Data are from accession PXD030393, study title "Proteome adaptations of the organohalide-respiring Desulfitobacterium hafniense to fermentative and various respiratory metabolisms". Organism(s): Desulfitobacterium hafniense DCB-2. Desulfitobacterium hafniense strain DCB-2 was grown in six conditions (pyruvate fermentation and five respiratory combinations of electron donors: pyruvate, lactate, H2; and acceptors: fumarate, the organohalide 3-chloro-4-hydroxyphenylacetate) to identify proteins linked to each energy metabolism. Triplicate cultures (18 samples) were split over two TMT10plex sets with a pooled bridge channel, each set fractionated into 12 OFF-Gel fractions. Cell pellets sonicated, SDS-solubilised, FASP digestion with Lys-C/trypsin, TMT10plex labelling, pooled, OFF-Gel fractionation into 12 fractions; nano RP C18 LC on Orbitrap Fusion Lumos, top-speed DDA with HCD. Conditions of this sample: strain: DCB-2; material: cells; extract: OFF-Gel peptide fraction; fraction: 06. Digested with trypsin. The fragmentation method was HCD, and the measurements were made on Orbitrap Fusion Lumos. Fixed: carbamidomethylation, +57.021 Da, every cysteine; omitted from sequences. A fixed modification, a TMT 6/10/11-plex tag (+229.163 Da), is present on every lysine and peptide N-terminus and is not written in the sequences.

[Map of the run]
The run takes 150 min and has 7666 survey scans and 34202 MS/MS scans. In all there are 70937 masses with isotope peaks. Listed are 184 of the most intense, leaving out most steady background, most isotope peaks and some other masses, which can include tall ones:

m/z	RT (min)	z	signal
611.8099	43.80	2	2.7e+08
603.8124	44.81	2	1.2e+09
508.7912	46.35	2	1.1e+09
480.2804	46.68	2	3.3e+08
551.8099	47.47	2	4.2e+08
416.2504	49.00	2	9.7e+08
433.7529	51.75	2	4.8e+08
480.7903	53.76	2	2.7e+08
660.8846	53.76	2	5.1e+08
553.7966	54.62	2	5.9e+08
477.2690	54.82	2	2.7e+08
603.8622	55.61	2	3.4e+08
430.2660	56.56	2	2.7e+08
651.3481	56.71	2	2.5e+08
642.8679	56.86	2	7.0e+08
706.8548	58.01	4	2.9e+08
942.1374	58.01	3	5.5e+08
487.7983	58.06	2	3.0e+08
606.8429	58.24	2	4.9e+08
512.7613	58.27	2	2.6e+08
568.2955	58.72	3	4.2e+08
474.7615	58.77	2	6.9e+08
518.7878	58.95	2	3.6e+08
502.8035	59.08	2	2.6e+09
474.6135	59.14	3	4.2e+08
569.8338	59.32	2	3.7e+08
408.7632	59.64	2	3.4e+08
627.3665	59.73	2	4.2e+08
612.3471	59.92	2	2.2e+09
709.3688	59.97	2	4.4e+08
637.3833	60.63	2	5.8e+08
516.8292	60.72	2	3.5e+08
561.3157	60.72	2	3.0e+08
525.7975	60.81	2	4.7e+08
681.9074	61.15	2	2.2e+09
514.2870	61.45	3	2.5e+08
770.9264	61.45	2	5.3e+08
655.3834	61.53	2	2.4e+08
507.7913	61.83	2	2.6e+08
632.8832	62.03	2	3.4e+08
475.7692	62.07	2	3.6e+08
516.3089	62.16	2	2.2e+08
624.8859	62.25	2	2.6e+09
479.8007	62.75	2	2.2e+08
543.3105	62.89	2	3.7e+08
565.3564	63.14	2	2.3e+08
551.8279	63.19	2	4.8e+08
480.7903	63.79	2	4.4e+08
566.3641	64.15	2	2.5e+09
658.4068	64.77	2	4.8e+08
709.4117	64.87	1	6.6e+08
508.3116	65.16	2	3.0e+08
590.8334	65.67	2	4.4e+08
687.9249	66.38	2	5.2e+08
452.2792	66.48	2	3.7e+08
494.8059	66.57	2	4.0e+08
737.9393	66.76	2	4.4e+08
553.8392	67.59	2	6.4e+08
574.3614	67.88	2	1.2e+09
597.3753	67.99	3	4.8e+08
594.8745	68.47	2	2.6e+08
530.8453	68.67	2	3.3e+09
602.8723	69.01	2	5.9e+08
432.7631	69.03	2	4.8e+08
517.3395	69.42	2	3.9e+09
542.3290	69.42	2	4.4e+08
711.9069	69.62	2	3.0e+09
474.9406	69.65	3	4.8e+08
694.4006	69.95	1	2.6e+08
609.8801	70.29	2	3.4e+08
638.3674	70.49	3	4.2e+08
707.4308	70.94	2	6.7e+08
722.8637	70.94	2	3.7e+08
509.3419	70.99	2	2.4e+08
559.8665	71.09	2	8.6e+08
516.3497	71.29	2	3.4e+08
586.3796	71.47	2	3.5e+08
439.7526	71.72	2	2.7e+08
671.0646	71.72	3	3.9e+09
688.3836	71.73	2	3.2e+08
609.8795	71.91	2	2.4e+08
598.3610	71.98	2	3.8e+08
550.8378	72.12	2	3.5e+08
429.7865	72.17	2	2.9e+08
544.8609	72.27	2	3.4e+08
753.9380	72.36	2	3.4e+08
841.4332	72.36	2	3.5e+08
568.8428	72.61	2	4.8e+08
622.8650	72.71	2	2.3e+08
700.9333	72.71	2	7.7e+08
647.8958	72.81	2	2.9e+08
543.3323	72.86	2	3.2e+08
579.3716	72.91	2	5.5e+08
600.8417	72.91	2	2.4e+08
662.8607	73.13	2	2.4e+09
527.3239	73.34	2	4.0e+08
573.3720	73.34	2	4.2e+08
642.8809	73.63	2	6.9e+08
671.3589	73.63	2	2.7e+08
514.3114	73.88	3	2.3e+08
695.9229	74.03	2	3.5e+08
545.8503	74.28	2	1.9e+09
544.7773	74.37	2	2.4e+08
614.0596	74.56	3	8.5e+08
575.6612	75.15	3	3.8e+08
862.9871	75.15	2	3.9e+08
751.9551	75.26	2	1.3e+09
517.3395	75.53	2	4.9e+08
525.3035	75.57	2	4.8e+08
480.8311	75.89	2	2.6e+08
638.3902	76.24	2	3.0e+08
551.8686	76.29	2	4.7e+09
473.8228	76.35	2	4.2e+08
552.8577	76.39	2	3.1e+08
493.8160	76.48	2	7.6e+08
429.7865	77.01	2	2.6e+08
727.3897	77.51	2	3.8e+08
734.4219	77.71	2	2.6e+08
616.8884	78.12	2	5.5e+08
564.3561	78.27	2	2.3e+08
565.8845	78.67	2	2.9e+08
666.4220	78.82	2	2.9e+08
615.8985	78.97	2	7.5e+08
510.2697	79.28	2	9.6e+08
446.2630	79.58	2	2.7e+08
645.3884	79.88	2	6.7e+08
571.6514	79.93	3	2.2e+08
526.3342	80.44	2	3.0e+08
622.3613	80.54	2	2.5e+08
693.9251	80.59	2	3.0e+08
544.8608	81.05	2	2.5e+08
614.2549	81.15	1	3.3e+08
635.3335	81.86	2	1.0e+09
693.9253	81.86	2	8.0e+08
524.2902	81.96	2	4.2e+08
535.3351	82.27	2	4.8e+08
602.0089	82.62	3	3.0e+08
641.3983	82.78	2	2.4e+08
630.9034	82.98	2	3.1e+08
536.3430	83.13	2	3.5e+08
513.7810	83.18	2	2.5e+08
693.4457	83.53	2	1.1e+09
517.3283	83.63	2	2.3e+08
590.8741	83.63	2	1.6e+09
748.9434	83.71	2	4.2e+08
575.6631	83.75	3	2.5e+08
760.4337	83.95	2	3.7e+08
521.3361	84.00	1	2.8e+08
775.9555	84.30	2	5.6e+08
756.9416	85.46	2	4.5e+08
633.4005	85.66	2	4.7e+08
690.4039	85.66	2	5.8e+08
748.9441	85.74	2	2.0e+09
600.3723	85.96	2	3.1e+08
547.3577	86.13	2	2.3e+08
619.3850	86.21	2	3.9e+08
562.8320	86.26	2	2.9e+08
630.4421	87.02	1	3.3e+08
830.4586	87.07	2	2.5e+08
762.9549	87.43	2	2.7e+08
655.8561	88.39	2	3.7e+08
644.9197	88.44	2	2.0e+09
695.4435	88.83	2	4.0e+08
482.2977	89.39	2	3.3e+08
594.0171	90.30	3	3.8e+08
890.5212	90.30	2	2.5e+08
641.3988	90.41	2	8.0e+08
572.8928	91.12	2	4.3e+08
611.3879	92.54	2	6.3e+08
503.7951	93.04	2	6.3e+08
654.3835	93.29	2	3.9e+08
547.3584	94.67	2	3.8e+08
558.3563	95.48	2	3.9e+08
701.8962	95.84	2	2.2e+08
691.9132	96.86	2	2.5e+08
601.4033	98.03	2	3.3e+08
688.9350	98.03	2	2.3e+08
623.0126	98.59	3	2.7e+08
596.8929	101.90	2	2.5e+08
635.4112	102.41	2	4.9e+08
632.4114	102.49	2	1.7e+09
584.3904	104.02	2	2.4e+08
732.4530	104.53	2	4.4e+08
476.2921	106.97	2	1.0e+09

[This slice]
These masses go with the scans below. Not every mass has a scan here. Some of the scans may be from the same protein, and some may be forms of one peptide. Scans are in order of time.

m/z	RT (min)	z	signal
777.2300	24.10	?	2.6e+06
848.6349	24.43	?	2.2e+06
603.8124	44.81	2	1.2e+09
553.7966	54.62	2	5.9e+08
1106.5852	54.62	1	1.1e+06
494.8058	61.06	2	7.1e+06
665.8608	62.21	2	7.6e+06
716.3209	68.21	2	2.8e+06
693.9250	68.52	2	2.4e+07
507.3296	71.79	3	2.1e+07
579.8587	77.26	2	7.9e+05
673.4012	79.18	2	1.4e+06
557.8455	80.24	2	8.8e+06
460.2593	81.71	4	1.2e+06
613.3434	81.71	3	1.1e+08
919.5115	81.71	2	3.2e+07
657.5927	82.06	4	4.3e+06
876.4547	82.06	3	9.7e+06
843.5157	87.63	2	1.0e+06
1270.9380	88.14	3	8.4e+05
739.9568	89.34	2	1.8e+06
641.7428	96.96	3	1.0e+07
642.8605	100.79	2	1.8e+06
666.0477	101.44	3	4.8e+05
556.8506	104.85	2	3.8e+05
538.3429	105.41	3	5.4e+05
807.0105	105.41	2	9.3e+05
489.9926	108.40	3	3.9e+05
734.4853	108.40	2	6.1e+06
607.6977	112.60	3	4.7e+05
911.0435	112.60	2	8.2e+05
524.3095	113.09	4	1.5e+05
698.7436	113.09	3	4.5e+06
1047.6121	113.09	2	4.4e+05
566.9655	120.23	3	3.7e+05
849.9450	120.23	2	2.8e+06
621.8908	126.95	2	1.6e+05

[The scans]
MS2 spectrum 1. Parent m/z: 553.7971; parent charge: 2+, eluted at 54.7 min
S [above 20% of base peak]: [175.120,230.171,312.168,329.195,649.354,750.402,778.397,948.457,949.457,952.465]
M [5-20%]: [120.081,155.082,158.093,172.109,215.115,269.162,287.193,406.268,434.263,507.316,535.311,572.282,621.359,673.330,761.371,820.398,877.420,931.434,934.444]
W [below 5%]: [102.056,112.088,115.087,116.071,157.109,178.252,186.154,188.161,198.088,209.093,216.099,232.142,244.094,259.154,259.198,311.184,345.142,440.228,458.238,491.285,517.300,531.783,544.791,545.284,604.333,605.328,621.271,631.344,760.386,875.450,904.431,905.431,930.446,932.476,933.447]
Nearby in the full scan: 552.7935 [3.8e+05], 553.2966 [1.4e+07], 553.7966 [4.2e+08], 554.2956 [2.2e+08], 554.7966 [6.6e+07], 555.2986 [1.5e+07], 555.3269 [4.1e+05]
Peptide: GFTNEPGR, 99%
Source protein: Uncharacterized protein (Dhaf_0281, B8G0T0)
Annotation: y1+ = 175.120 | y2+ = 232.142 | y3+ = 329.195 | y4+ = 458.238 | y5+ = 572.282 | y6+ = 673.330 | y7+ = 820.398 | b1+ = 287.193 | b2+ = 434.263 | b3+ = 535.311 | b4+ = 649.354 | b5+ = 778.397 | b6+ = 875.450 | b7+ = 932.476 | y1-H2O+ = 157.109 | y1-NH3+ = 158.093 | y2-NH3+ = 215.115 | y3-H2O+ = 311.184 | y3-NH3+ = 312.168 | y4-H2O+ = 440.228 | b3-H2O+ = 517.300 | b4-H2O+ = 631.344 | b5-H2O+ = 760.386 | b5-NH3+ = 761.371 | a1+ = 259.198 | a2+ = 406.268 | a3+ = 507.316 | a4+ = 621.359 | a5+ = 750.402 | p-H2O++ = 544.791 | p-NH3++ = 545.284 | int(PG) = 155.082 | int(TN-H2O) = 198.088 | int(TN) = 216.099 | int(NE) = 244.094 | int(TNE) = 345.142 | immonium E = 102.056 | immonium R-NH3 = 112.088 | immonium F = 120.081 | intact tag = 230.171

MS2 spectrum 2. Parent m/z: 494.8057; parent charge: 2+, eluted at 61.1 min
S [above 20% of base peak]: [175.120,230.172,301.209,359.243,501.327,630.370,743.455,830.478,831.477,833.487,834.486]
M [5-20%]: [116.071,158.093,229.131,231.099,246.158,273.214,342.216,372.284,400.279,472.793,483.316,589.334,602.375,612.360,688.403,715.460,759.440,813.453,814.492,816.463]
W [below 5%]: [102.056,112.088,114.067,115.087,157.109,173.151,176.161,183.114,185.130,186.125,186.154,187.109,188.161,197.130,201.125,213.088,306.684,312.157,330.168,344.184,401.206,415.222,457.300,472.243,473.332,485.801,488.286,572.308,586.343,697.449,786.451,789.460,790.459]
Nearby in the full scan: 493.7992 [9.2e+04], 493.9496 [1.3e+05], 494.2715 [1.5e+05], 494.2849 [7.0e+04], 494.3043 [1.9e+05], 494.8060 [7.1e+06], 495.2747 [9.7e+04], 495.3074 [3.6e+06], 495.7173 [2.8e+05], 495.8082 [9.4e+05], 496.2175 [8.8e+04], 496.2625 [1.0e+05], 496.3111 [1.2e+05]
Peptide: AVTEIAR, 99%
Source protein: Methyl-accepting chemotaxis sensory transducer with Cache sensor (DSY3380, Q24S23)
Annotation: y1+ = 175.120 | y2+ = 246.158 | y3+ = 359.243 | y4+ = 488.286 | y5+ = 589.334 | y6+ = 688.403 | b1+ = 301.209 | b2+ = 400.279 | b3+ = 501.327 | b4+ = 630.370 | b5+ = 743.455 | b6+ = 814.492 | y1-H2O+ = 157.109 | y1-NH3+ = 158.093 | y2-NH3+ = 229.131 | y3-NH3+ = 342.216 | y5-NH3+ = 572.308 | b3-H2O+ = 483.316 | b4-H2O+ = 612.360 | a1+ = 273.214 | a2+ = 372.284 | a3+ = 473.332 | a4+ = 602.375 | a5+ = 715.460 | p-H2O++ = 485.801 | int(VT-H2O) = 183.114 | int(IA) = 185.130 | int(VT) = 201.125 | int(TE-H2O) = 213.088 | int(TE) = 231.099 | int(VTE-H2O) = 312.157 | int(VTE) = 330.168 | int(TEI) = 344.184 | int(TEIA) = 415.222 | immonium E = 102.056 | immonium R-NH3 = 112.088 | intact tag = 230.172

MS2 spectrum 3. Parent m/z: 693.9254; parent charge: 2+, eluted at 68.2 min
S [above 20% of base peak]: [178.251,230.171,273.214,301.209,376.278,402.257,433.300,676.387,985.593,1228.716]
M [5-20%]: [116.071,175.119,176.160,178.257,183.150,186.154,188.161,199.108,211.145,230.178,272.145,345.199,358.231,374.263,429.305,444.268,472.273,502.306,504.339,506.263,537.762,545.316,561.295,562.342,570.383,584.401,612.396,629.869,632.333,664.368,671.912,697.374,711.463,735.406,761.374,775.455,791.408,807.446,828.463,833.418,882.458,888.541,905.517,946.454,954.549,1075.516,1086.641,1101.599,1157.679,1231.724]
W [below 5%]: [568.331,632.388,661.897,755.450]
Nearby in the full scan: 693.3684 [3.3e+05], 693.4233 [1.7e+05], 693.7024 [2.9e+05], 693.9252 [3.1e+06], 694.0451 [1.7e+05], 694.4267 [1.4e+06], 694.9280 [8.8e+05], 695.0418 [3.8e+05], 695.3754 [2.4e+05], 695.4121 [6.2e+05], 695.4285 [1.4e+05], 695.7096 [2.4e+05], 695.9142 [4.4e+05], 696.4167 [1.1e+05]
Peptide: ATPIVNEGK, 99%
Source protein: Methyl-accepting chemotaxis sensory transducer with Cache sensor (DSY3380, Q24S23)
Annotation: y1+ = 376.278 | y2+ = 433.300 | y3+ = 562.342 | y4+ = 676.387 | y5+ = 775.455 | y6+ = 888.541 | y7+ = 985.593 | y8+ = 1086.641 | b1+ = 301.209 | b2+ = 402.257 | b4+ = 612.396 | b5+ = 711.463 | b7+ = 954.549 | y3-NH3+ = 545.316 | a1+ = 273.214 | a2+ = 374.263 | a4+ = 584.401 | int(PI-CO) = 183.150 | int(TP) = 199.108 | int(PI) = 211.145 | intact tag = 230.171

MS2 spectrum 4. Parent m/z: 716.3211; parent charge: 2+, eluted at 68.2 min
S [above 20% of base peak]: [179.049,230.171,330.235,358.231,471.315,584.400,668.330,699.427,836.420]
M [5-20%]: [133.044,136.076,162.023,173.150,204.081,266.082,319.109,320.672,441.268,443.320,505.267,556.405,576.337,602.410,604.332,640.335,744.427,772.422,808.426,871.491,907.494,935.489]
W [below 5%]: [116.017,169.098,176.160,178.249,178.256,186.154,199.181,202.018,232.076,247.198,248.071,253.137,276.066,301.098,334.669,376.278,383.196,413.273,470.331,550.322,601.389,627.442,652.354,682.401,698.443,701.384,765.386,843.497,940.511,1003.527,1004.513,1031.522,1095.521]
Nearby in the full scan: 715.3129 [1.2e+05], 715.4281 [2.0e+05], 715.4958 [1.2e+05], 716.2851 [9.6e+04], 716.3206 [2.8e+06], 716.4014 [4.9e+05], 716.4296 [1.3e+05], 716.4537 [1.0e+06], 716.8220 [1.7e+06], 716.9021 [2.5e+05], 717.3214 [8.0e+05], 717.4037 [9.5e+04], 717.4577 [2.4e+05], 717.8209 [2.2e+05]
Peptide: QM(ox)YPAVCASC, 99%
Source protein: Uncharacterized protein (Dhaf_0281, B8G0T0)
Annotation: y1+ = 179.049 | y2+ = 266.082 | b1+ = 358.231 | b2+ = 505.267 | b3+ = 668.330 | b4+ = 765.386 | b5+ = 836.420 | b6+ = 935.489 | b7+ = 1095.521 | y2-H2O+ = 248.071 | y3-H2O+ = 319.109 | b2-CH4SO+ = 441.268 | b3-CH4SO+ = 604.332 | b4-CH4SO+ = 701.384 | b5-CH4SO+ = 772.422 | b6-CH4SO+ = 871.491 | b7-CH4SO+ = 1031.522 | a1+ = 330.235 | a3+ = 640.335 | a5+ = 808.426 | a6+ = 907.494 | int(PA) = 169.098 | int(CA-CO) = 204.081 | int(CA) = 232.076 | immonium C(cam) = 133.044 | immonium Y = 136.076 | intact tag = 230.171

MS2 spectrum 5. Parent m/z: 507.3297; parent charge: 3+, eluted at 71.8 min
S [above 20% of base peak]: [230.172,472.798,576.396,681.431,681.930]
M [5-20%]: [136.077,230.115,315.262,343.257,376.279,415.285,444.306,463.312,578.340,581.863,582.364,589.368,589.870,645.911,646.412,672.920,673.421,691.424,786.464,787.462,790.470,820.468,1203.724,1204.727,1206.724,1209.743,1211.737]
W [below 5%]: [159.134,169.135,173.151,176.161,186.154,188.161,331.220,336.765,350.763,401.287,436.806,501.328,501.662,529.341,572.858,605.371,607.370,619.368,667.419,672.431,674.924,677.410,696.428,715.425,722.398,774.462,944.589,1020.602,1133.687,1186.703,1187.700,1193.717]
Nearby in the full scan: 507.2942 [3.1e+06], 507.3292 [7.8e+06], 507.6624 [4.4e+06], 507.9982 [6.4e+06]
Peptide: LKEDLSK, 99%
Source protein: DUF881 domain-containing protein (Dhaf_0147, B8FZD2)
Annotation: y1+ = 376.279 | y2+ = 463.312 | y3+ = 576.396 | y4+ = 691.424 | y5+ = 820.468 | y6++ = 589.368 | b1+ = 343.257 | b2++ = 350.763 | b3++ = 415.285 | b4+ = 944.589 | b4++ = 472.798 | b5++ = 529.341 | b6++ = 572.858 | a1+ = 315.262 | p-H2O+++ = 501.328 | int(KEDL) = 715.425 | intact tag = 230.172 | y6++ iso1 = 589.870

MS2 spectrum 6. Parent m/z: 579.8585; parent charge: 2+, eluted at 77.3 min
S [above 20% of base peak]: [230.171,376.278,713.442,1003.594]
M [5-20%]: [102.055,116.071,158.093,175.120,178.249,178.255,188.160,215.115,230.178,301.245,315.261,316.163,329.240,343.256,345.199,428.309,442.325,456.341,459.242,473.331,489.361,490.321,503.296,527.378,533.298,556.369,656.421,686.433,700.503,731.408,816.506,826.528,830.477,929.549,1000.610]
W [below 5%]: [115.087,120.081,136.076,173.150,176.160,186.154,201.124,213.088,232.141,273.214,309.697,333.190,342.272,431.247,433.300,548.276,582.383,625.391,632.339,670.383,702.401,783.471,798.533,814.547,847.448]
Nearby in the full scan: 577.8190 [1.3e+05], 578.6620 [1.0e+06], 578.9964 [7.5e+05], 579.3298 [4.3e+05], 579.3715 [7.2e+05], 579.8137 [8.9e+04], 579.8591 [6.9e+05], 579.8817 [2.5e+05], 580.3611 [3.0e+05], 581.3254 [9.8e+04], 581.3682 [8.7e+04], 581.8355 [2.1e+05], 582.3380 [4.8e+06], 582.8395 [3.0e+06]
Peptide: VVVQ(deam)GITGR, 99%
Source protein: CoA-binding domain protein (Dhaf_3087, B8G049)
Annotation: y1+ = 175.120 | y2+ = 232.141 | y3+ = 333.190 | y5+ = 503.296 | y6+ = 632.339 | y7+ = 731.408 | y8+ = 830.477 | b1+ = 329.240 | b2+ = 428.309 | b3+ = 527.378 | b4+ = 656.421 | b5+ = 713.442 | b6+ = 826.528 | y1-NH3+ = 158.093 | y2-NH3+ = 215.115 | y3-NH3+ = 316.163 | a1+ = 301.245 | a6+ = 798.533 | intact tag = 230.171

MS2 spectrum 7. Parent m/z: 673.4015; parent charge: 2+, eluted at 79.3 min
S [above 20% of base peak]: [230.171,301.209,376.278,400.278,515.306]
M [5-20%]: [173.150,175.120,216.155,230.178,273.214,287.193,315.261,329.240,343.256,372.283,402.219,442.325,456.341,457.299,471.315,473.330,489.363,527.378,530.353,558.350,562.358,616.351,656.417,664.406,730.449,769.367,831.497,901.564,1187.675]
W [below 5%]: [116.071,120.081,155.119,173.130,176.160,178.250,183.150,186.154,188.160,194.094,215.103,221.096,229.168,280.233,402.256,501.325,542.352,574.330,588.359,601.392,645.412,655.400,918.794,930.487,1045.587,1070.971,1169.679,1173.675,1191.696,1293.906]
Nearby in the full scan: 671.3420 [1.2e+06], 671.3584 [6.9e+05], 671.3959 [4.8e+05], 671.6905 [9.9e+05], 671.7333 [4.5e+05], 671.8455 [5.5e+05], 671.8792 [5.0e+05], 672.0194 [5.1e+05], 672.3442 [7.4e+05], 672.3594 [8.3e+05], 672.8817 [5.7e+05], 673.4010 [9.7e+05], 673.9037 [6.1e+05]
Peptide: AVDTPAWK, 80%
Source protein: Tricarboxylic transport membrane protein (Dhaf_1971, B8FR96), if the peptide is right
Annotation: y1+ = 376.278 | y2+ = 562.358 | y4+ = 730.449 | y5+ = 831.497 | y7+ = 1045.587 | b1+ = 301.209 | b2+ = 400.278 | b3+ = 515.306 | b4+ = 616.351 | a1+ = 273.214 | a2+ = 372.283 | a4+ = 588.359 | intact tag = 230.171

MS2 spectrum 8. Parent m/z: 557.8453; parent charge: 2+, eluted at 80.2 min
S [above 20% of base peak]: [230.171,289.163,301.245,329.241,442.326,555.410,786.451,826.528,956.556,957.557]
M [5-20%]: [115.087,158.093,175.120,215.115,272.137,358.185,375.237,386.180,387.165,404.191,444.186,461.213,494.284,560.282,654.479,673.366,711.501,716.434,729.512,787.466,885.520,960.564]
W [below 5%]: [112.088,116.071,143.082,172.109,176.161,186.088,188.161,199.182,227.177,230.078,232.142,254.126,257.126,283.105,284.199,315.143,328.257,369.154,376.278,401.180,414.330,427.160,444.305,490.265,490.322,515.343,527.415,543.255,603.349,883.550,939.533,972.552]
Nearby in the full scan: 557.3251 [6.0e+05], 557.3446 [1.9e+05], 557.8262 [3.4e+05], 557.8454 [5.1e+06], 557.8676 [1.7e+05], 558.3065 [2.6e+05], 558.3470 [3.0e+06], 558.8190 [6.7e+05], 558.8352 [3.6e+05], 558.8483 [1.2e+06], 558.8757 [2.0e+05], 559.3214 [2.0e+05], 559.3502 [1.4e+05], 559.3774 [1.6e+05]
Peptide: VLIVGN(deam)GGR, 99%
Source protein: Phosphoribosylamine--glycine ligase (purD, B8FP07)
Annotation: y1+ = 175.120 | y2+ = 232.142 | y3+ = 289.163 | y4+ = 404.191 | y5+ = 461.213 | y6+ = 560.282 | y7+ = 673.366 | y8+ = 786.451 | b1+ = 329.241 | b2+ = 442.326 | b3+ = 555.410 | b4+ = 654.479 | b5+ = 711.501 | b6+ = 826.528 | b7+ = 883.550 | y1-NH3+ = 158.093 | y2-NH3+ = 215.115 | y3-NH3+ = 272.137 | y4-H2O+ = 386.180 | y4-NH3+ = 387.165 | y5-NH3+ = 444.186 | y6-NH3+ = 543.255 | a1+ = 301.245 | a2+ = 414.330 | a3+ = 527.415 | int(LI-CO) = 199.182 | int(LI) = 227.177 | int(GN(deam)G) = 230.078 | immonium R-NH3 = 112.088 | intact tag = 230.171

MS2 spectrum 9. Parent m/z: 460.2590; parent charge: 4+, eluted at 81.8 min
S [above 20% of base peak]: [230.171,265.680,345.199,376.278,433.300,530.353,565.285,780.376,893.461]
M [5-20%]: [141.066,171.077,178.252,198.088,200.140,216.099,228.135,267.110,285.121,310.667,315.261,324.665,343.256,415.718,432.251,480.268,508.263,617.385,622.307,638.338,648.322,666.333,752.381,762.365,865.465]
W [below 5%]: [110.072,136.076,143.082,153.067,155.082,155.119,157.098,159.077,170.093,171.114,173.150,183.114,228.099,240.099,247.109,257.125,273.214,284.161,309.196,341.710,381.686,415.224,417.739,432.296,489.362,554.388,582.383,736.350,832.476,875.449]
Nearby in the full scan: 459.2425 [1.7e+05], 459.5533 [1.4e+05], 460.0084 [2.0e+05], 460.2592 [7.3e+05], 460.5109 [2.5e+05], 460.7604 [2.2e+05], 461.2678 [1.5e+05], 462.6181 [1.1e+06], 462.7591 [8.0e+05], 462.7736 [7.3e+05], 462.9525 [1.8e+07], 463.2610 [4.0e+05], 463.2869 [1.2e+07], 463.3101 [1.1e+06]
Peptide: DYGTNLIGGTSPGK, 99%
Source protein: CoA-binding domain protein (Dhaf_3087, B8G049)
Annotation: y1+ = 376.278 | y2+ = 433.300 | y3+ = 530.353 | y3++ = 265.680 | y4+ = 617.385 | y4++ = 309.196 | y7+ = 832.476 | b1+ = 345.199 | b2+ = 508.263 | b3+ = 565.285 | b4+ = 666.333 | b5+ = 780.376 | b6+ = 893.461 | b4-H2O+ = 648.322 | b5-H2O+ = 762.365 | b6-H2O+ = 875.449 | a2+ = 480.268 | a4+ = 638.338 | a5+ = 752.381 | a6+ = 865.465 | int(GT-H2O) = 141.066 | int(PG) = 155.082 | int(GT) = 159.077 | int(IG) = 171.114 | int(TN-H2O) = 198.088 | int(NL-CO) = 200.140 | int(TN) = 216.099 | int(NL) = 228.135 | immonium Y = 136.076 | intact tag = 230.171

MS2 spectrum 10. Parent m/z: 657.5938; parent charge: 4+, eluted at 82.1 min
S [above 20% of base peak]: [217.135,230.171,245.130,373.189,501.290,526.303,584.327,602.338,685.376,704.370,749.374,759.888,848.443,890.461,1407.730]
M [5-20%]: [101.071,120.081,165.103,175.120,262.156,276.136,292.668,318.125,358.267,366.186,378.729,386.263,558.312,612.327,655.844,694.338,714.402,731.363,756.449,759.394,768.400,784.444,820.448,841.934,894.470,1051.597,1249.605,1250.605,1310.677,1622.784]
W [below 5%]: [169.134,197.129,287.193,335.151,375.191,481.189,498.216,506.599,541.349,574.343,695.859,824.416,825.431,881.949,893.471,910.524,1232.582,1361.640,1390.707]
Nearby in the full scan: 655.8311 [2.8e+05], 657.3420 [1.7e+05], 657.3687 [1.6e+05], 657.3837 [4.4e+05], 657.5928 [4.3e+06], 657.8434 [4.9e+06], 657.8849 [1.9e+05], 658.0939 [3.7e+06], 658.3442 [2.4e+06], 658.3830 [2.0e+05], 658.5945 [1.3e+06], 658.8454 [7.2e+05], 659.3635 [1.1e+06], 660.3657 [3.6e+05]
Peptide: GVDTM(ox)VPFQPSGDKPVYCR, 99%
Source protein: Uncharacterized protein (Dhaf_0281, B8G0T0)
Annotation: y1+ = 175.120 | y2+ = 335.151 | y3+ = 498.216 | y5+ = 694.338 | y6+ = 1051.597 | y6++ = 526.303 | y8++ = 612.327 | y9+ = 1310.677 | y9++ = 655.844 | y10+ = 1407.730 | y10++ = 704.370 | y11++ = 768.400 | y12++ = 841.934 | y13++ = 890.461 | b1+ = 287.193 | b2+ = 386.263 | b3+ = 501.290 | b4+ = 602.338 | b5+ = 749.374 | b6+ = 848.443 | y2-NH3+ = 318.125 | y3-NH3+ = 481.189 | y10-NH3+ = 1390.707 | y10-NH3++ = 695.859 | y11-H2O++ = 759.394 | y11-NH3++ = 759.888 | y13-NH3++ = 881.949 | b4-H2O+ = 584.327 | b5-CH4SO+ = 685.376 | b5-H2O+ = 731.363 | b6-CH4SO+ = 784.444 | a2+ = 358.267 | a4+ = 574.343 | a6+ = 820.448 | int(VP-CO) = 169.134 | int(VP) = 197.129 | int(PF-CO) = 217.135 | int(PF) = 245.130 | int(FQ) = 276.136 | int(PFQ) = 373.189 | int(PSGDK) = 714.402 | immonium Q = 101.071 | immonium F = 120.081 | intact tag = 230.171

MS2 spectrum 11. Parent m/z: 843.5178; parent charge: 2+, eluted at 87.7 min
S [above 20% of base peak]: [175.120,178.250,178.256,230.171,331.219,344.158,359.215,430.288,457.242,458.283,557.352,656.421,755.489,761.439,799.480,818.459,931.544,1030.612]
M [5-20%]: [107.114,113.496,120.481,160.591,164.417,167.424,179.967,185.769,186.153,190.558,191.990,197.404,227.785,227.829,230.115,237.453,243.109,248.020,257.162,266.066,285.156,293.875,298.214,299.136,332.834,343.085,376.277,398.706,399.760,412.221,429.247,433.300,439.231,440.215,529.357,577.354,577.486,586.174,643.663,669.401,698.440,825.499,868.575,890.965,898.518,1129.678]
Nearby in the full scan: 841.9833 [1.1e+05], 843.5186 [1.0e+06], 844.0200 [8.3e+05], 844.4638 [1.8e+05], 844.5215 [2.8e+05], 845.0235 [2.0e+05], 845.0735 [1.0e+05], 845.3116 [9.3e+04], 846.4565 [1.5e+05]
Peptide: EVVVVIGPSGSGK, 99%
Source protein: ABC transporter related (Dhaf_4750, B8FYZ3)
Annotation: y1+ = 376.277 | y2+ = 433.300 | y4+ = 577.354 | y6+ = 761.439 | y7+ = 818.459 | y8+ = 931.544 | y9+ = 1030.612 | y10+ = 1129.678 | b1+ = 359.215 | b2+ = 458.283 | b3+ = 557.352 | b4+ = 656.421 | b5+ = 755.489 | b6+ = 868.575 | a1+ = 331.219 | a2+ = 430.288 | a3+ = 529.357 | int(VVV) = 298.214 | int(GPSG) = 299.136 | intact tag = 230.171

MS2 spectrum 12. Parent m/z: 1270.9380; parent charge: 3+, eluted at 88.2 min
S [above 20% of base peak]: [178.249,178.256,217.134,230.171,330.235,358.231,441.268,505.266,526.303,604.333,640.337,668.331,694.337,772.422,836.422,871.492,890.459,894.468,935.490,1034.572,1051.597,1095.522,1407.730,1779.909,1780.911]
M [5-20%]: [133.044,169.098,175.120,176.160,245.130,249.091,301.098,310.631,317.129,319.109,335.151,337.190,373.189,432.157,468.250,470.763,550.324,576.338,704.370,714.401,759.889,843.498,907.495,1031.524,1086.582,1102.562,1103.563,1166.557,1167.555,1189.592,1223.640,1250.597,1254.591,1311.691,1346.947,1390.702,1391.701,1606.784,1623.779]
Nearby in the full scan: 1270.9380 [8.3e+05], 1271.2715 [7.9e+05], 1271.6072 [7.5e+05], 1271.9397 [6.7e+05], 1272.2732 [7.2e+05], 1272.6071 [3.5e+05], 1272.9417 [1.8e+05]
Against scan 10, the neutral mass is about 1183.45 Da heavier. Recurring here: that scan's y1+, y2+, y5+, y6+, y6++, y10+, y10++ and y13++.
Peptide: QM(ox)YPAVCASCGVDTM(ox)VPFQPSGDKPVYCR, 99%
Source protein: Uncharacterized protein (Dhaf_0281, B8G0T0)
Annotation: y1+ = 175.120 | y2+ = 335.151 | y5+ = 694.337 | y6+ = 1051.597 | y6++ = 526.303 | y8+ = 1223.640 | y10+ = 1407.730 | y10++ = 704.370 | y13+ = 1779.909 | y13++ = 890.459 | b1+ = 358.231 | b2+ = 505.266 | b3+ = 668.331 | b5+ = 836.422 | b6+ = 935.490 | b7+ = 1095.522 | b8+ = 1166.557 | y6-NH3+ = 1034.572 | y10-NH3+ = 1390.702 | y11-NH3++ = 759.889 | b2-CH4SO+ = 441.268 | b3-CH4SO+ = 604.333 | b5-CH4SO+ = 772.422 | b6-CH4SO+ = 871.492 | b7-CH4SO+ = 1031.524 | b8-CH4SO+ = 1102.562 | b9-CH4SO+ = 1189.592 | a1+ = 330.235 | a3+ = 640.337 | a6+ = 907.495 | int(PA) = 169.098 | int(PF-CO) = 217.134 | int(PF) = 245.130 | int(TM(ox)) = 249.091 | int(CAS-H2O) = 301.098 | int(CGV) = 317.129 | int(CAS) = 319.109 | int(PFQ) = 373.189 | int(CGVD) = 432.157 | int(PSGDK) = 714.401 | immonium C(cam) = 133.044 | intact tag = 230.171 | b8+ iso1 = 1167.555 | y10-NH3+ iso1 = 1391.701 | y13+ iso1 = 1780.911

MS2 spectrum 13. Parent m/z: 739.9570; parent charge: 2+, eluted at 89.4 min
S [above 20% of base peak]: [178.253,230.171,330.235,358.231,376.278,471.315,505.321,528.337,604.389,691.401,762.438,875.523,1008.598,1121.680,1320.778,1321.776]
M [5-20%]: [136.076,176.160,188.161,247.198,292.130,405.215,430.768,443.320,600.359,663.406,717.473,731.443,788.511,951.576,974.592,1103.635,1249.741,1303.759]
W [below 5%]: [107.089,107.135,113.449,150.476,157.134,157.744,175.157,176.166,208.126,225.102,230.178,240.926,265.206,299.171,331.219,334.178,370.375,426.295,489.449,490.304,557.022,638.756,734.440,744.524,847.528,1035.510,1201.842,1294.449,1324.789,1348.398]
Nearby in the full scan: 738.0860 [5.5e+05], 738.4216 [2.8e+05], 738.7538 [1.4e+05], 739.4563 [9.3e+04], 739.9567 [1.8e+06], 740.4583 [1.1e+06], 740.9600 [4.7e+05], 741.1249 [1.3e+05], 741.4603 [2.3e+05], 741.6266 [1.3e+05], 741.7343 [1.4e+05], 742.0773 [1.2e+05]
Peptide: QLGYALVEK, 99%
Source protein: Phosphoribosylamine--glycine ligase (purD, B8FP07)
Annotation: y1+ = 376.278 | y2+ = 505.321 | y3+ = 604.389 | y4+ = 717.473 | y5+ = 788.511 | y6+ = 951.576 | y7+ = 1008.598 | y8+ = 1121.680 | b1+ = 358.231 | b2+ = 471.315 | b3+ = 528.337 | b4+ = 691.401 | b5+ = 762.438 | b6+ = 875.523 | b7+ = 974.592 | b8+ = 1103.635 | a1+ = 330.235 | a2+ = 443.320 | a4+ = 663.406 | a5+ = 734.440 | a6+ = 847.528 | p-NH3++ = 731.443 | int(GYA) = 292.130 | int(LGY) = 334.178 | int(LGYA) = 405.215 | immonium Y = 136.076 | intact tag = 230.171

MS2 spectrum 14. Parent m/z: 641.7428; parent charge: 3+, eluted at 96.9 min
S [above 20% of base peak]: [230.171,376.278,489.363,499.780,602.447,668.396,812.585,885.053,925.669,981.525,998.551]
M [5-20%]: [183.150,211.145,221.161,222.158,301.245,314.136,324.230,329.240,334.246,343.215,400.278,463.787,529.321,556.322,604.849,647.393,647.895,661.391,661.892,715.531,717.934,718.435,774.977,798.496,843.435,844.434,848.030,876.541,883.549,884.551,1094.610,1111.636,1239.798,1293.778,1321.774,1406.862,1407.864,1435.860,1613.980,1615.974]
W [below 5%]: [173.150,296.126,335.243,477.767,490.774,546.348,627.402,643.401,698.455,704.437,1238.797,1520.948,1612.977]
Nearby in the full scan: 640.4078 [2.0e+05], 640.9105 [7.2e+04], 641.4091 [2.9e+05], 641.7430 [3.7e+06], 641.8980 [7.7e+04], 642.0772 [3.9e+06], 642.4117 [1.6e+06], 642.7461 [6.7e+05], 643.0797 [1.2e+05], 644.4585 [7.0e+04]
Peptide: VAERPTDIPLILK, 99%
Source protein: CoA-binding domain protein (Dhaf_3087, B8G049)
Annotation: y1+ = 376.278 | y2+ = 489.363 | y3+ = 602.447 | y4+ = 715.531 | y5+ = 812.585 | y6+ = 925.669 | y9+ = 1238.797 | b1+ = 329.240 | b2+ = 400.278 | b3+ = 529.321 | b4++ = 343.215 | b7+ = 998.551 | b7++ = 499.780 | b8+ = 1111.636 | b8++ = 556.322 | b9++ = 604.849 | b10+ = 1321.774 | b10++ = 661.391 | b11++ = 717.934 | b4-NH3+ = 668.396 | b7-NH3+ = 981.525 | b7-H2O++ = 490.774 | b8-NH3+ = 1094.610 | a1+ = 301.245 | a10+ = 1293.778 | int(IP-CO) = 183.150 | int(IP) = 211.145 | int(PTD-H2O) = 296.126 | int(PTD) = 314.136 | int(IPL) = 324.230 | intact tag = 230.171 | b10++ iso1 = 661.892 | b11++ iso1 = 718.435 | y9+ iso1 = 1239.798

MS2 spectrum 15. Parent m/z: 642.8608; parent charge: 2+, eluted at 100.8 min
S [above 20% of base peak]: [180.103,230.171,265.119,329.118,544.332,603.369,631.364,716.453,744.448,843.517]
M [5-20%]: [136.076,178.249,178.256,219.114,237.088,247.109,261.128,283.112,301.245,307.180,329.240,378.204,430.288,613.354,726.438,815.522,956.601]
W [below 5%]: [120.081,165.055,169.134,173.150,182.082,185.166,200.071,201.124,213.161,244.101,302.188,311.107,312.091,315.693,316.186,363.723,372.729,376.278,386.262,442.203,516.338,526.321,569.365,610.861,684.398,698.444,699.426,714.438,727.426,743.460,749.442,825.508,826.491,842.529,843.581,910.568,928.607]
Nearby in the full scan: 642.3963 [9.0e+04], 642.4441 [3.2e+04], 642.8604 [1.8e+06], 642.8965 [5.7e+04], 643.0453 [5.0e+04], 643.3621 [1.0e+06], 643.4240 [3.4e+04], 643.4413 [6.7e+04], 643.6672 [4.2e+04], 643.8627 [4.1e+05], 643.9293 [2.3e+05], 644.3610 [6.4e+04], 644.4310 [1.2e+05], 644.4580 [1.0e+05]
Peptide: VTNSLVIM(ox)Y, 99%
Source protein: Methyl-accepting chemotaxis sensory transducer with Cache sensor (DSY3380, Q24S23)
Annotation: y1+ = 182.082 | y2+ = 329.118 | y3+ = 442.203 | b1+ = 329.240 | b2+ = 430.288 | b3+ = 544.332 | b4+ = 631.364 | b5+ = 744.448 | b6+ = 843.517 | b7+ = 956.601 | y2-CH4SO+ = 265.119 | y2-H2O+ = 311.107 | y3-CH4SO+ = 378.204 | b3-H2O+ = 526.321 | b4-H2O+ = 613.354 | b5-H2O+ = 726.438 | b5-NH3+ = 727.426 | b6-H2O+ = 825.508 | b6-NH3+ = 826.491 | a1+ = 301.245 | a3+ = 516.338 | a4+ = 603.369 | a5+ = 716.453 | a6+ = 815.522 | a7+ = 928.607 | p-CH4SO++ = 610.861 | int(LV-CO) = 185.166 | int(SL) = 201.124 | int(LV) = 213.161 | int(IM(ox)) = 261.128 | immonium Y = 136.076 | intact tag = 230.171

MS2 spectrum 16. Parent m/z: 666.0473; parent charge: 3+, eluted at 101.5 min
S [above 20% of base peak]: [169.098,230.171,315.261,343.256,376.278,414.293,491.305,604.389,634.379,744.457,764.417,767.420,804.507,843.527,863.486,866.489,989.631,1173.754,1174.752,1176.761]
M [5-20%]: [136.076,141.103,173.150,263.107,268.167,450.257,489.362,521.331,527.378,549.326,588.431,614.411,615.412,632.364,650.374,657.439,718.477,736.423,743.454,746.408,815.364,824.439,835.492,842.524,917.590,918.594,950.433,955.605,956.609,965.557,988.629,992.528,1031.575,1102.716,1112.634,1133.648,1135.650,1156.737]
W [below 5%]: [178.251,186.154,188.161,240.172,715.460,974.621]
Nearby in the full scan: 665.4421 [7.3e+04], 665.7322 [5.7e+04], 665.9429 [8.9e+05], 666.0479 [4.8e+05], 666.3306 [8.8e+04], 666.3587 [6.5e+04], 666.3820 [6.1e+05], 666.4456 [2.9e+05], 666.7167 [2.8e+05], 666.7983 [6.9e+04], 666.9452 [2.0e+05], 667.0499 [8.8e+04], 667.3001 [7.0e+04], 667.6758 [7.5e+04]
Peptide: YGVTNVPAVVM(diox)LDK, 90%
Source protein: FAD-dependent pyridine nucleotide-disulphide oxidoreductase (Dhaf_0851, B8FX28)
Annotation: y1+ = 376.278 | y2+ = 491.305 | y3+ = 604.389 | y4+ = 767.420 | y5+ = 866.489 | y6+ = 965.557 | y8+ = 1133.648 | b2+ = 450.257 | b3+ = 549.326 | b4+ = 650.374 | b5+ = 764.417 | b6+ = 863.486 | b8+ = 1031.575 | b4-H2O+ = 632.364 | b5-H2O+ = 746.408 | b9-H2O+ = 1112.634 | a3+ = 521.331 | a5+ = 736.423 | a6+ = 835.492 | int(VPA) = 268.167 | immonium Y = 136.076 | intact tag = 230.171

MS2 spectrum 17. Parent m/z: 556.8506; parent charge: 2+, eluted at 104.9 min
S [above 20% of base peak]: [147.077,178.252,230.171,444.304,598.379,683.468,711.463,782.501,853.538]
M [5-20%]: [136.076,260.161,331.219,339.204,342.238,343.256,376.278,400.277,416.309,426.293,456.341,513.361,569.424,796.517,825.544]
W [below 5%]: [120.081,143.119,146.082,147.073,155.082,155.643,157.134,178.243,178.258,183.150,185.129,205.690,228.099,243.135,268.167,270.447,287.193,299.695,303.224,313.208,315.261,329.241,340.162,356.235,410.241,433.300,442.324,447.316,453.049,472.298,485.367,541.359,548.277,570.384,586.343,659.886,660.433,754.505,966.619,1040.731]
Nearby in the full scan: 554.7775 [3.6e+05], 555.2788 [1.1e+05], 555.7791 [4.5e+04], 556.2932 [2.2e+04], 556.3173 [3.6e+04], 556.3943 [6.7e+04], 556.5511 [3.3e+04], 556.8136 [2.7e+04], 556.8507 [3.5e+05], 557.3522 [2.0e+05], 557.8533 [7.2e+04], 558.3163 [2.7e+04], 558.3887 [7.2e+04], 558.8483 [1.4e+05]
Peptide: TLPGIAALQ, 99%
Source protein: Phosphoglycerate kinase (pgk, B8FXW2)
Annotation: y1+ = 147.077 | y2+ = 260.161 | b1+ = 331.219 | b2+ = 444.304 | b3+ = 541.359 | b4+ = 598.379 | b5+ = 711.463 | b6+ = 782.501 | b7+ = 853.538 | b8+ = 966.619 | y2-NH3+ = 243.135 | b2-H2O+ = 426.293 | a1+ = 303.224 | a2+ = 416.309 | a3+ = 513.361 | a4+ = 570.384 | a5+ = 683.468 | a6+ = 754.505 | a7+ = 825.544 | int(PG) = 155.082 | int(IA-CO) = 157.134 | int(IA) = 185.129 | int(LPG) = 268.167 | int(PGIA) = 339.204 | int(PGIAA) = 410.241 | intact tag = 230.171

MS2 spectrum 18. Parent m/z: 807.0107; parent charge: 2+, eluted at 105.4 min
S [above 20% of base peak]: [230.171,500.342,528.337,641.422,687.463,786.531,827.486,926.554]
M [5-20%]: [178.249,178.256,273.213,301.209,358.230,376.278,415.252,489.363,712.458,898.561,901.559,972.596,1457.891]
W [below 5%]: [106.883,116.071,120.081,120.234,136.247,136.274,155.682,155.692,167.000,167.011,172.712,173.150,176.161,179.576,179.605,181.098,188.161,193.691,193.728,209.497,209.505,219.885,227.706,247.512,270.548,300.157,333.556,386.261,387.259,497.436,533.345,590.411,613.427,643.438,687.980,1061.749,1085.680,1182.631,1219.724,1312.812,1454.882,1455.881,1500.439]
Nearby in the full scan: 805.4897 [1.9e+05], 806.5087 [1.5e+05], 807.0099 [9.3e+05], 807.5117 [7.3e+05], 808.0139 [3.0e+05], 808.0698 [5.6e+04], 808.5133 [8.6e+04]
Peptide: AGGLLADVPTLK, 99%
Source protein: Tricarboxylic transport membrane protein (Dhaf_1971, B8FR96)
Annotation: y1+ = 376.278 | y2+ = 489.363 | y3+ = 590.411 | y4+ = 687.463 | y5+ = 786.531 | y6+ = 901.559 | y7+ = 972.596 | y8+ = 1085.680 | y11+ = 1312.812 | b1+ = 301.209 | b2+ = 358.230 | b3+ = 415.252 | b4+ = 528.337 | b5+ = 641.422 | b6+ = 712.458 | b7+ = 827.486 | b8+ = 926.554 | b11-H2O+ = 1219.724 | a1+ = 273.213 | a3+ = 387.259 | a4+ = 500.342 | a5+ = 613.427 | a8+ = 898.561 | int(LAD) = 300.157 | intact tag = 230.171

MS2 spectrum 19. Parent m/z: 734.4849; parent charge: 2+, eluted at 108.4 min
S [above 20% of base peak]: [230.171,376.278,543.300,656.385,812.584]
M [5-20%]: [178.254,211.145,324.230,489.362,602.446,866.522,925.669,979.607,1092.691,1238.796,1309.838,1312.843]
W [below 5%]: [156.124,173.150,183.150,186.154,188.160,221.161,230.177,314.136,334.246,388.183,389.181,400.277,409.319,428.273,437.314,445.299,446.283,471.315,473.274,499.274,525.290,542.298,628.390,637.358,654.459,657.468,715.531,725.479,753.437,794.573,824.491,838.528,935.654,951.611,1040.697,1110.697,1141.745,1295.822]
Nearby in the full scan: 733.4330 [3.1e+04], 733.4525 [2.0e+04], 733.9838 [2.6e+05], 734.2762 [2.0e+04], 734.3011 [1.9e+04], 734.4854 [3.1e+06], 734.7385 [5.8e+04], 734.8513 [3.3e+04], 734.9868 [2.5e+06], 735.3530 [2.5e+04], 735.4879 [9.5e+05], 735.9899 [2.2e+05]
Relative to scan 14, this peptide measures about 455.25 Da lighter. Recurring here: that scan's y1+, y2+, y3+, y4+, y5+ and y6+. Moved by the same mass: scan 14's b7+ to 543.300 (b3+ here), b8+ to 656.385 (b4+ here), b10+ to 866.522 (b6+ here).
Peptide: PTDIPLILK, 99%
Source protein: CoA-binding domain protein (Dhaf_3087, B8G049)
Annotation: y1+ = 376.278 | y2+ = 489.362 | y3+ = 602.446 | y4+ = 715.531 | y5+ = 812.584 | y6+ = 925.669 | y7+ = 1040.697 | y8+ = 1141.745 | b2+ = 428.273 | b3+ = 543.300 | b4+ = 656.385 | b5+ = 753.437 | b6+ = 866.522 | b7+ = 979.607 | b8+ = 1092.691 | b3-H2O+ = 525.290 | a2+ = 400.277 | a4+ = 628.390 | a6+ = 838.528 | a7+ = 951.611 | p-H2O++ = 725.479 | int(IP-CO) = 183.150 | int(IP) = 211.145 | int(IPL) = 324.230 | int(IPLI) = 437.314 | intact tag = 230.171

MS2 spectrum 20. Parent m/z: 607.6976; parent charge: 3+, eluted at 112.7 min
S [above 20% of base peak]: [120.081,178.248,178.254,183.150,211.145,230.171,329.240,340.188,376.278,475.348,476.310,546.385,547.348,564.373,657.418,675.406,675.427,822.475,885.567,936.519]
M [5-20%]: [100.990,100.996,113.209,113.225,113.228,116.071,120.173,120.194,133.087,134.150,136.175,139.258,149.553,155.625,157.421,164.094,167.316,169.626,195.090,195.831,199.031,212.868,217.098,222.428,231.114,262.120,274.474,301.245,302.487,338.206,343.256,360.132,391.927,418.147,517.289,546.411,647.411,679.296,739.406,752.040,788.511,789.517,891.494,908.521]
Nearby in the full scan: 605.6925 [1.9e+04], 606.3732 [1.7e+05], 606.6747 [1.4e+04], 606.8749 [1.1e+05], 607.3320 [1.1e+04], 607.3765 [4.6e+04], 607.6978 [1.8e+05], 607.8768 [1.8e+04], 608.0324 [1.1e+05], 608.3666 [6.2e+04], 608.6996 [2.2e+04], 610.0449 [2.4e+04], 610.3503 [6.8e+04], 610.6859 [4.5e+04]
Peptide: VFAQFNPIEAVK, 99%
Source protein: Methyl-accepting chemotaxis sensory transducer with Cache sensor (DSY3380, Q24S23)
Annotation: y1+ = 376.278 | y2+ = 475.348 | y3+ = 546.385 | y4+ = 675.427 | y5+ = 788.511 | y6+ = 885.567 | b1+ = 329.240 | b2+ = 476.310 | b3+ = 547.348 | b4+ = 675.406 | b5+ = 822.475 | b6+ = 936.519 | y4-H2O+ = 657.418 | a1+ = 301.245 | a4+ = 647.411 | a6+ = 908.521 | int(PI-CO) = 183.150 | int(PI) = 211.145 | int(FN) = 262.120 | int(PIE) = 340.188 | immonium F = 120.081 | intact tag = 230.171

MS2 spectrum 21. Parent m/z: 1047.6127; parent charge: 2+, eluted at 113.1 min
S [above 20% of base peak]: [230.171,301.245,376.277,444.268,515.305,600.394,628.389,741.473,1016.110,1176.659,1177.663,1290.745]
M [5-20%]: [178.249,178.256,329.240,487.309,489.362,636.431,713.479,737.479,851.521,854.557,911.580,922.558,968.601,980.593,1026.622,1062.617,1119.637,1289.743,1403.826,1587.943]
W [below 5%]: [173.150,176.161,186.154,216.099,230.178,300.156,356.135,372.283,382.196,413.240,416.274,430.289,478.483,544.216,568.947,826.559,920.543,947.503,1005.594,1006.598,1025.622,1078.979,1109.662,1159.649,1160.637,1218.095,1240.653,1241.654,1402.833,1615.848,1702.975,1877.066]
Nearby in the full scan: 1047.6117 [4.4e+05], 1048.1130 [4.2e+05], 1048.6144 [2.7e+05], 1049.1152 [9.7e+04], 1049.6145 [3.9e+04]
Peptide: VDALIIGGGM(ox)ANTFLK, 99%
Source protein: Phosphoglycerate kinase (pgk, B8FXW2)
Annotation: y1+ = 376.277 | y2+ = 489.362 | y3+ = 636.431 | y4+ = 737.479 | y5+ = 851.521 | y6+ = 922.558 | y10+ = 1240.653 | b1+ = 329.240 | b2+ = 444.268 | b3+ = 515.305 | b4+ = 628.389 | b5+ = 741.473 | b6+ = 854.557 | b7+ = 911.580 | b8+ = 968.601 | b9+ = 1025.622 | y7-CH4SO+ = 1005.594 | y8-CH4SO+ = 1062.617 | y9-CH4SO+ = 1119.637 | y10-CH4SO+ = 1176.659 | y11-CH4SO+ = 1289.743 | y12-CH4SO+ = 1402.833 | a1+ = 301.245 | a2+ = 416.274 | a3+ = 487.309 | a4+ = 600.394 | a5+ = 713.479 | a6+ = 826.559 | int(NT) = 216.099 | int(DAL) = 300.156 | int(DALI) = 413.240 | intact tag = 230.171 | y7-CH4SO+ iso1 = 1006.598 | y10-CH4SO+ iso1 = 1177.663 | y10+ iso1 = 1241.654

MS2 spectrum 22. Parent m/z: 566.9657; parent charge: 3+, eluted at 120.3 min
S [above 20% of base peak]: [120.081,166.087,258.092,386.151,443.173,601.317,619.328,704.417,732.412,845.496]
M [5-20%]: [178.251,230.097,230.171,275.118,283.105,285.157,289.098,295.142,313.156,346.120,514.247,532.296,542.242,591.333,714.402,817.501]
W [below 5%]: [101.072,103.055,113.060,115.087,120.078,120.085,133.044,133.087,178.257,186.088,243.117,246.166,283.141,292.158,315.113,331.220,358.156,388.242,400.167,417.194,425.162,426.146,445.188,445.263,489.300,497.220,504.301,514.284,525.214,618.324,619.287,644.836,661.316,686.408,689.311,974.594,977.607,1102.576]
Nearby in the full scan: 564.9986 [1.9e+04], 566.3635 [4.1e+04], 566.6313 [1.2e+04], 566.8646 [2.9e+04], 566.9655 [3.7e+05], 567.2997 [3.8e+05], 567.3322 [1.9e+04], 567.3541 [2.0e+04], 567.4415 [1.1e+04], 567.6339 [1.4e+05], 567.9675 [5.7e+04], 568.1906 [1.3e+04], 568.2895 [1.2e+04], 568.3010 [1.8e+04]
Peptide: TGGSSLLPCQGVFF, 99%
Source protein: FAD-dependent pyridine nucleotide-disulphide oxidoreductase (Dhaf_0851, B8FX28)
Annotation: y1+ = 166.087 | y2+ = 313.156 | b1+ = 331.220 | b2+ = 388.242 | b3+ = 445.263 | b4+ = 532.296 | b5+ = 619.328 | b6+ = 732.412 | b7+ = 845.496 | b9+ = 1102.576 | b4-H2O+ = 514.284 | b5-H2O+ = 601.317 | b6-H2O+ = 714.402 | a4+ = 504.301 | a5+ = 591.333 | a6+ = 704.417 | a7+ = 817.501 | int(QG) = 186.088 | int(PC-CO) = 230.097 | int(PC) = 258.092 | int(QGV) = 285.157 | int(CQ) = 289.098 | int(CQG) = 346.120 | int(PCQ) = 386.151 | int(PCQG) = 443.173 | int(CQGV) = 445.188 | int(PCQGV) = 542.242 | int(PCQGVF) = 689.311 | immonium Q = 101.072 | immonium F = 120.081 | immonium C(cam) = 133.044 | intact tag = 230.171

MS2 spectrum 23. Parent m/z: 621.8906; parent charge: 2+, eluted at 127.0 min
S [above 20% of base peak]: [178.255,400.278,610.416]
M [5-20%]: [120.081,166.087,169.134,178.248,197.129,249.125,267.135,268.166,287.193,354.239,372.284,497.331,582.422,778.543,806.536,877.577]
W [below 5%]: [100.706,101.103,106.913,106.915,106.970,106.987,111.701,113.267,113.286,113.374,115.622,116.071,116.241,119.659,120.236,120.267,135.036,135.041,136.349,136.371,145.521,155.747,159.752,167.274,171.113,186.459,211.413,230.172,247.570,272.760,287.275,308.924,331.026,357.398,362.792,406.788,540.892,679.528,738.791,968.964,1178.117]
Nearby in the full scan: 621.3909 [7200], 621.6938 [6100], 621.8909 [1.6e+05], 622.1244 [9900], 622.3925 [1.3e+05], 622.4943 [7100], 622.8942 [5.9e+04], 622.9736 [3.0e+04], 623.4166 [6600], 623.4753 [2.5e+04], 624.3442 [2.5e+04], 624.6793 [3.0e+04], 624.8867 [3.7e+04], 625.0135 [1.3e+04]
Peptide: GIPLPVAVTF, 99%
Source protein: Permease (Dhaf_0047, B8FY11)
Annotation: y1+ = 166.087 | y2+ = 267.135 | b1+ = 287.193 | b2+ = 400.278 | b3+ = 497.331 | b4+ = 610.416 | b6+ = 806.536 | b7+ = 877.577 | y2-H2O+ = 249.125 | a2+ = 372.284 | a4+ = 582.422 | a6+ = 778.543 | int(PV-CO) = 169.134 | int(VA) = 171.113 | int(PV) = 197.129 | int(PVA) = 268.166 | immonium F = 120.081 | intact tag = 230.172

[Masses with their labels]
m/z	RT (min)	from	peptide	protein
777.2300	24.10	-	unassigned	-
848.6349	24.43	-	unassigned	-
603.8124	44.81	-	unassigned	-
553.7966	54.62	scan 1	GFTNEPGR	Uncharacterized protein (B8G0T0)
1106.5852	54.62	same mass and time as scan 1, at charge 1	GFTNEPGR	Uncharacterized protein (B8G0T0)
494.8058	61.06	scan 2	AVTEIAR	Methyl-accepting chemotaxis sensory transducer with Cache sensor (Q24S23)
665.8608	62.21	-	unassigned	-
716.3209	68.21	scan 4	QM(ox)YPAVCASC	Uncharacterized protein (B8G0T0)
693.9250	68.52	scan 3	ATPIVNEGK	Methyl-accepting chemotaxis sensory transducer with Cache sensor (Q24S23)
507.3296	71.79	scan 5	LKEDLSK	DUF881 domain-containing protein (B8FZD2)
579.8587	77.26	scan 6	VVVQ(deam)GITGR	CoA-binding domain protein (B8G049)
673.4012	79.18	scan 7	AVDTPAWK (uncertain)	Tricarboxylic transport membrane protein (B8FR96), if the peptide is right
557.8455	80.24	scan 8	VLIVGN(deam)GGR	purD
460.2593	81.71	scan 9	DYGTNLIGGTSPGK	CoA-binding domain protein (B8G049)
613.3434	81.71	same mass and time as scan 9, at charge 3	DYGTNLIGGTSPGK	CoA-binding domain protein (B8G049)
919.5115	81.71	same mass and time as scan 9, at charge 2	DYGTNLIGGTSPGK	CoA-binding domain protein (B8G049)
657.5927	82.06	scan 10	GVDTM(ox)VPFQPSGDKPVYCR	Uncharacterized protein (B8G0T0)
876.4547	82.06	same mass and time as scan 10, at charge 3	GVDTM(ox)VPFQPSGDKPVYCR	Uncharacterized protein (B8G0T0)
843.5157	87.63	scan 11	EVVVVIGPSGSGK	ABC transporter related (B8FYZ3)
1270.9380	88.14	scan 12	QM(ox)YPAVCASCGVDTM(ox)VPFQPSGDKPVYCR	Uncharacterized protein (B8G0T0)
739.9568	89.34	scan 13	QLGYALVEK	purD
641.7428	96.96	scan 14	VAERPTDIPLILK	CoA-binding domain protein (B8G049)
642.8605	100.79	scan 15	VTNSLVIM(ox)Y	Methyl-accepting chemotaxis sensory transducer with Cache sensor (Q24S23)
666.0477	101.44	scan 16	YGVTNVPAVVM(diox)LDK	FAD-dependent pyridine nucleotide-disulphide oxidoreductase (B8FX28)
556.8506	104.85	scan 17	TLPGIAALQ	pgk
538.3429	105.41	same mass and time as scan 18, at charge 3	AGGLLADVPTLK	Tricarboxylic transport membrane protein (B8FR96)
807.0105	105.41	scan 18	AGGLLADVPTLK	Tricarboxylic transport membrane protein (B8FR96)
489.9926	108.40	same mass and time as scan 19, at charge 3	PTDIPLILK	CoA-binding domain protein (B8G049)
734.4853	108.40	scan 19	PTDIPLILK	CoA-binding domain protein (B8G049)
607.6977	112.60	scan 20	VFAQFNPIEAVK	Methyl-accepting chemotaxis sensory transducer with Cache sensor (Q24S23)
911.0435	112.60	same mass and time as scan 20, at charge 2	VFAQFNPIEAVK	Methyl-accepting chemotaxis sensory transducer with Cache sensor (Q24S23)
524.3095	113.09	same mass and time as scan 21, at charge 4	VDALIIGGGM(ox)ANTFLK	pgk
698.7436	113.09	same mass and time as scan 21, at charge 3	VDALIIGGGM(ox)ANTFLK	pgk
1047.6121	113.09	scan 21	VDALIIGGGM(ox)ANTFLK	pgk
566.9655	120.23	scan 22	TGGSSLLPCQGVFF	FAD-dependent pyridine nucleotide-disulphide oxidoreductase (B8FX28)
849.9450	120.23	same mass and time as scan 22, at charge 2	TGGSSLLPCQGVFF	FAD-dependent pyridine nucleotide-disulphide oxidoreductase (B8FX28)
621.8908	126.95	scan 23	GIPLPVAVTF	Permease (B8FY11)

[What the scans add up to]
- Scans 1, 4, 10 and 12: 4 peptides of Uncharacterized protein (Dhaf_0281, B8G0T0). These scans cover residues 30-37 and 62-90 of its 99 residues.
- Scans 2, 3, 15 and 20: 4 peptides of Methyl-accepting chemotaxis sensory transducer with Cache sensor (DSY3380, Q24S23). These scans cover residues 141-158, 205-216 and 390-396 of its 662 residues.
- Scans 6, 9, 14 and 19: 4 peptides of CoA-binding domain protein (Dhaf_3087, B8G049). These scans cover residues 11-19, 30-43 and 281-293 of its 298 residues.
- Scans 8 and 13: 2 peptides of Phosphoribosylamine--glycine ligase (purD, B8FP07). These scans cover residues 5-13 and 394-402 of its 419 residues.
- Scans 16 and 22: 2 peptides of FAD-dependent pyridine nucleotide-disulphide oxidoreductase (Dhaf_0851, B8FX28). These scans cover residues 224-237 and 370-383 of its 406 residues.
- Scans 17 and 21: 2 peptides of Phosphoglycerate kinase (pgk, B8FXW2). These scans cover residues 214-229 and 385-393 of its 395 residues.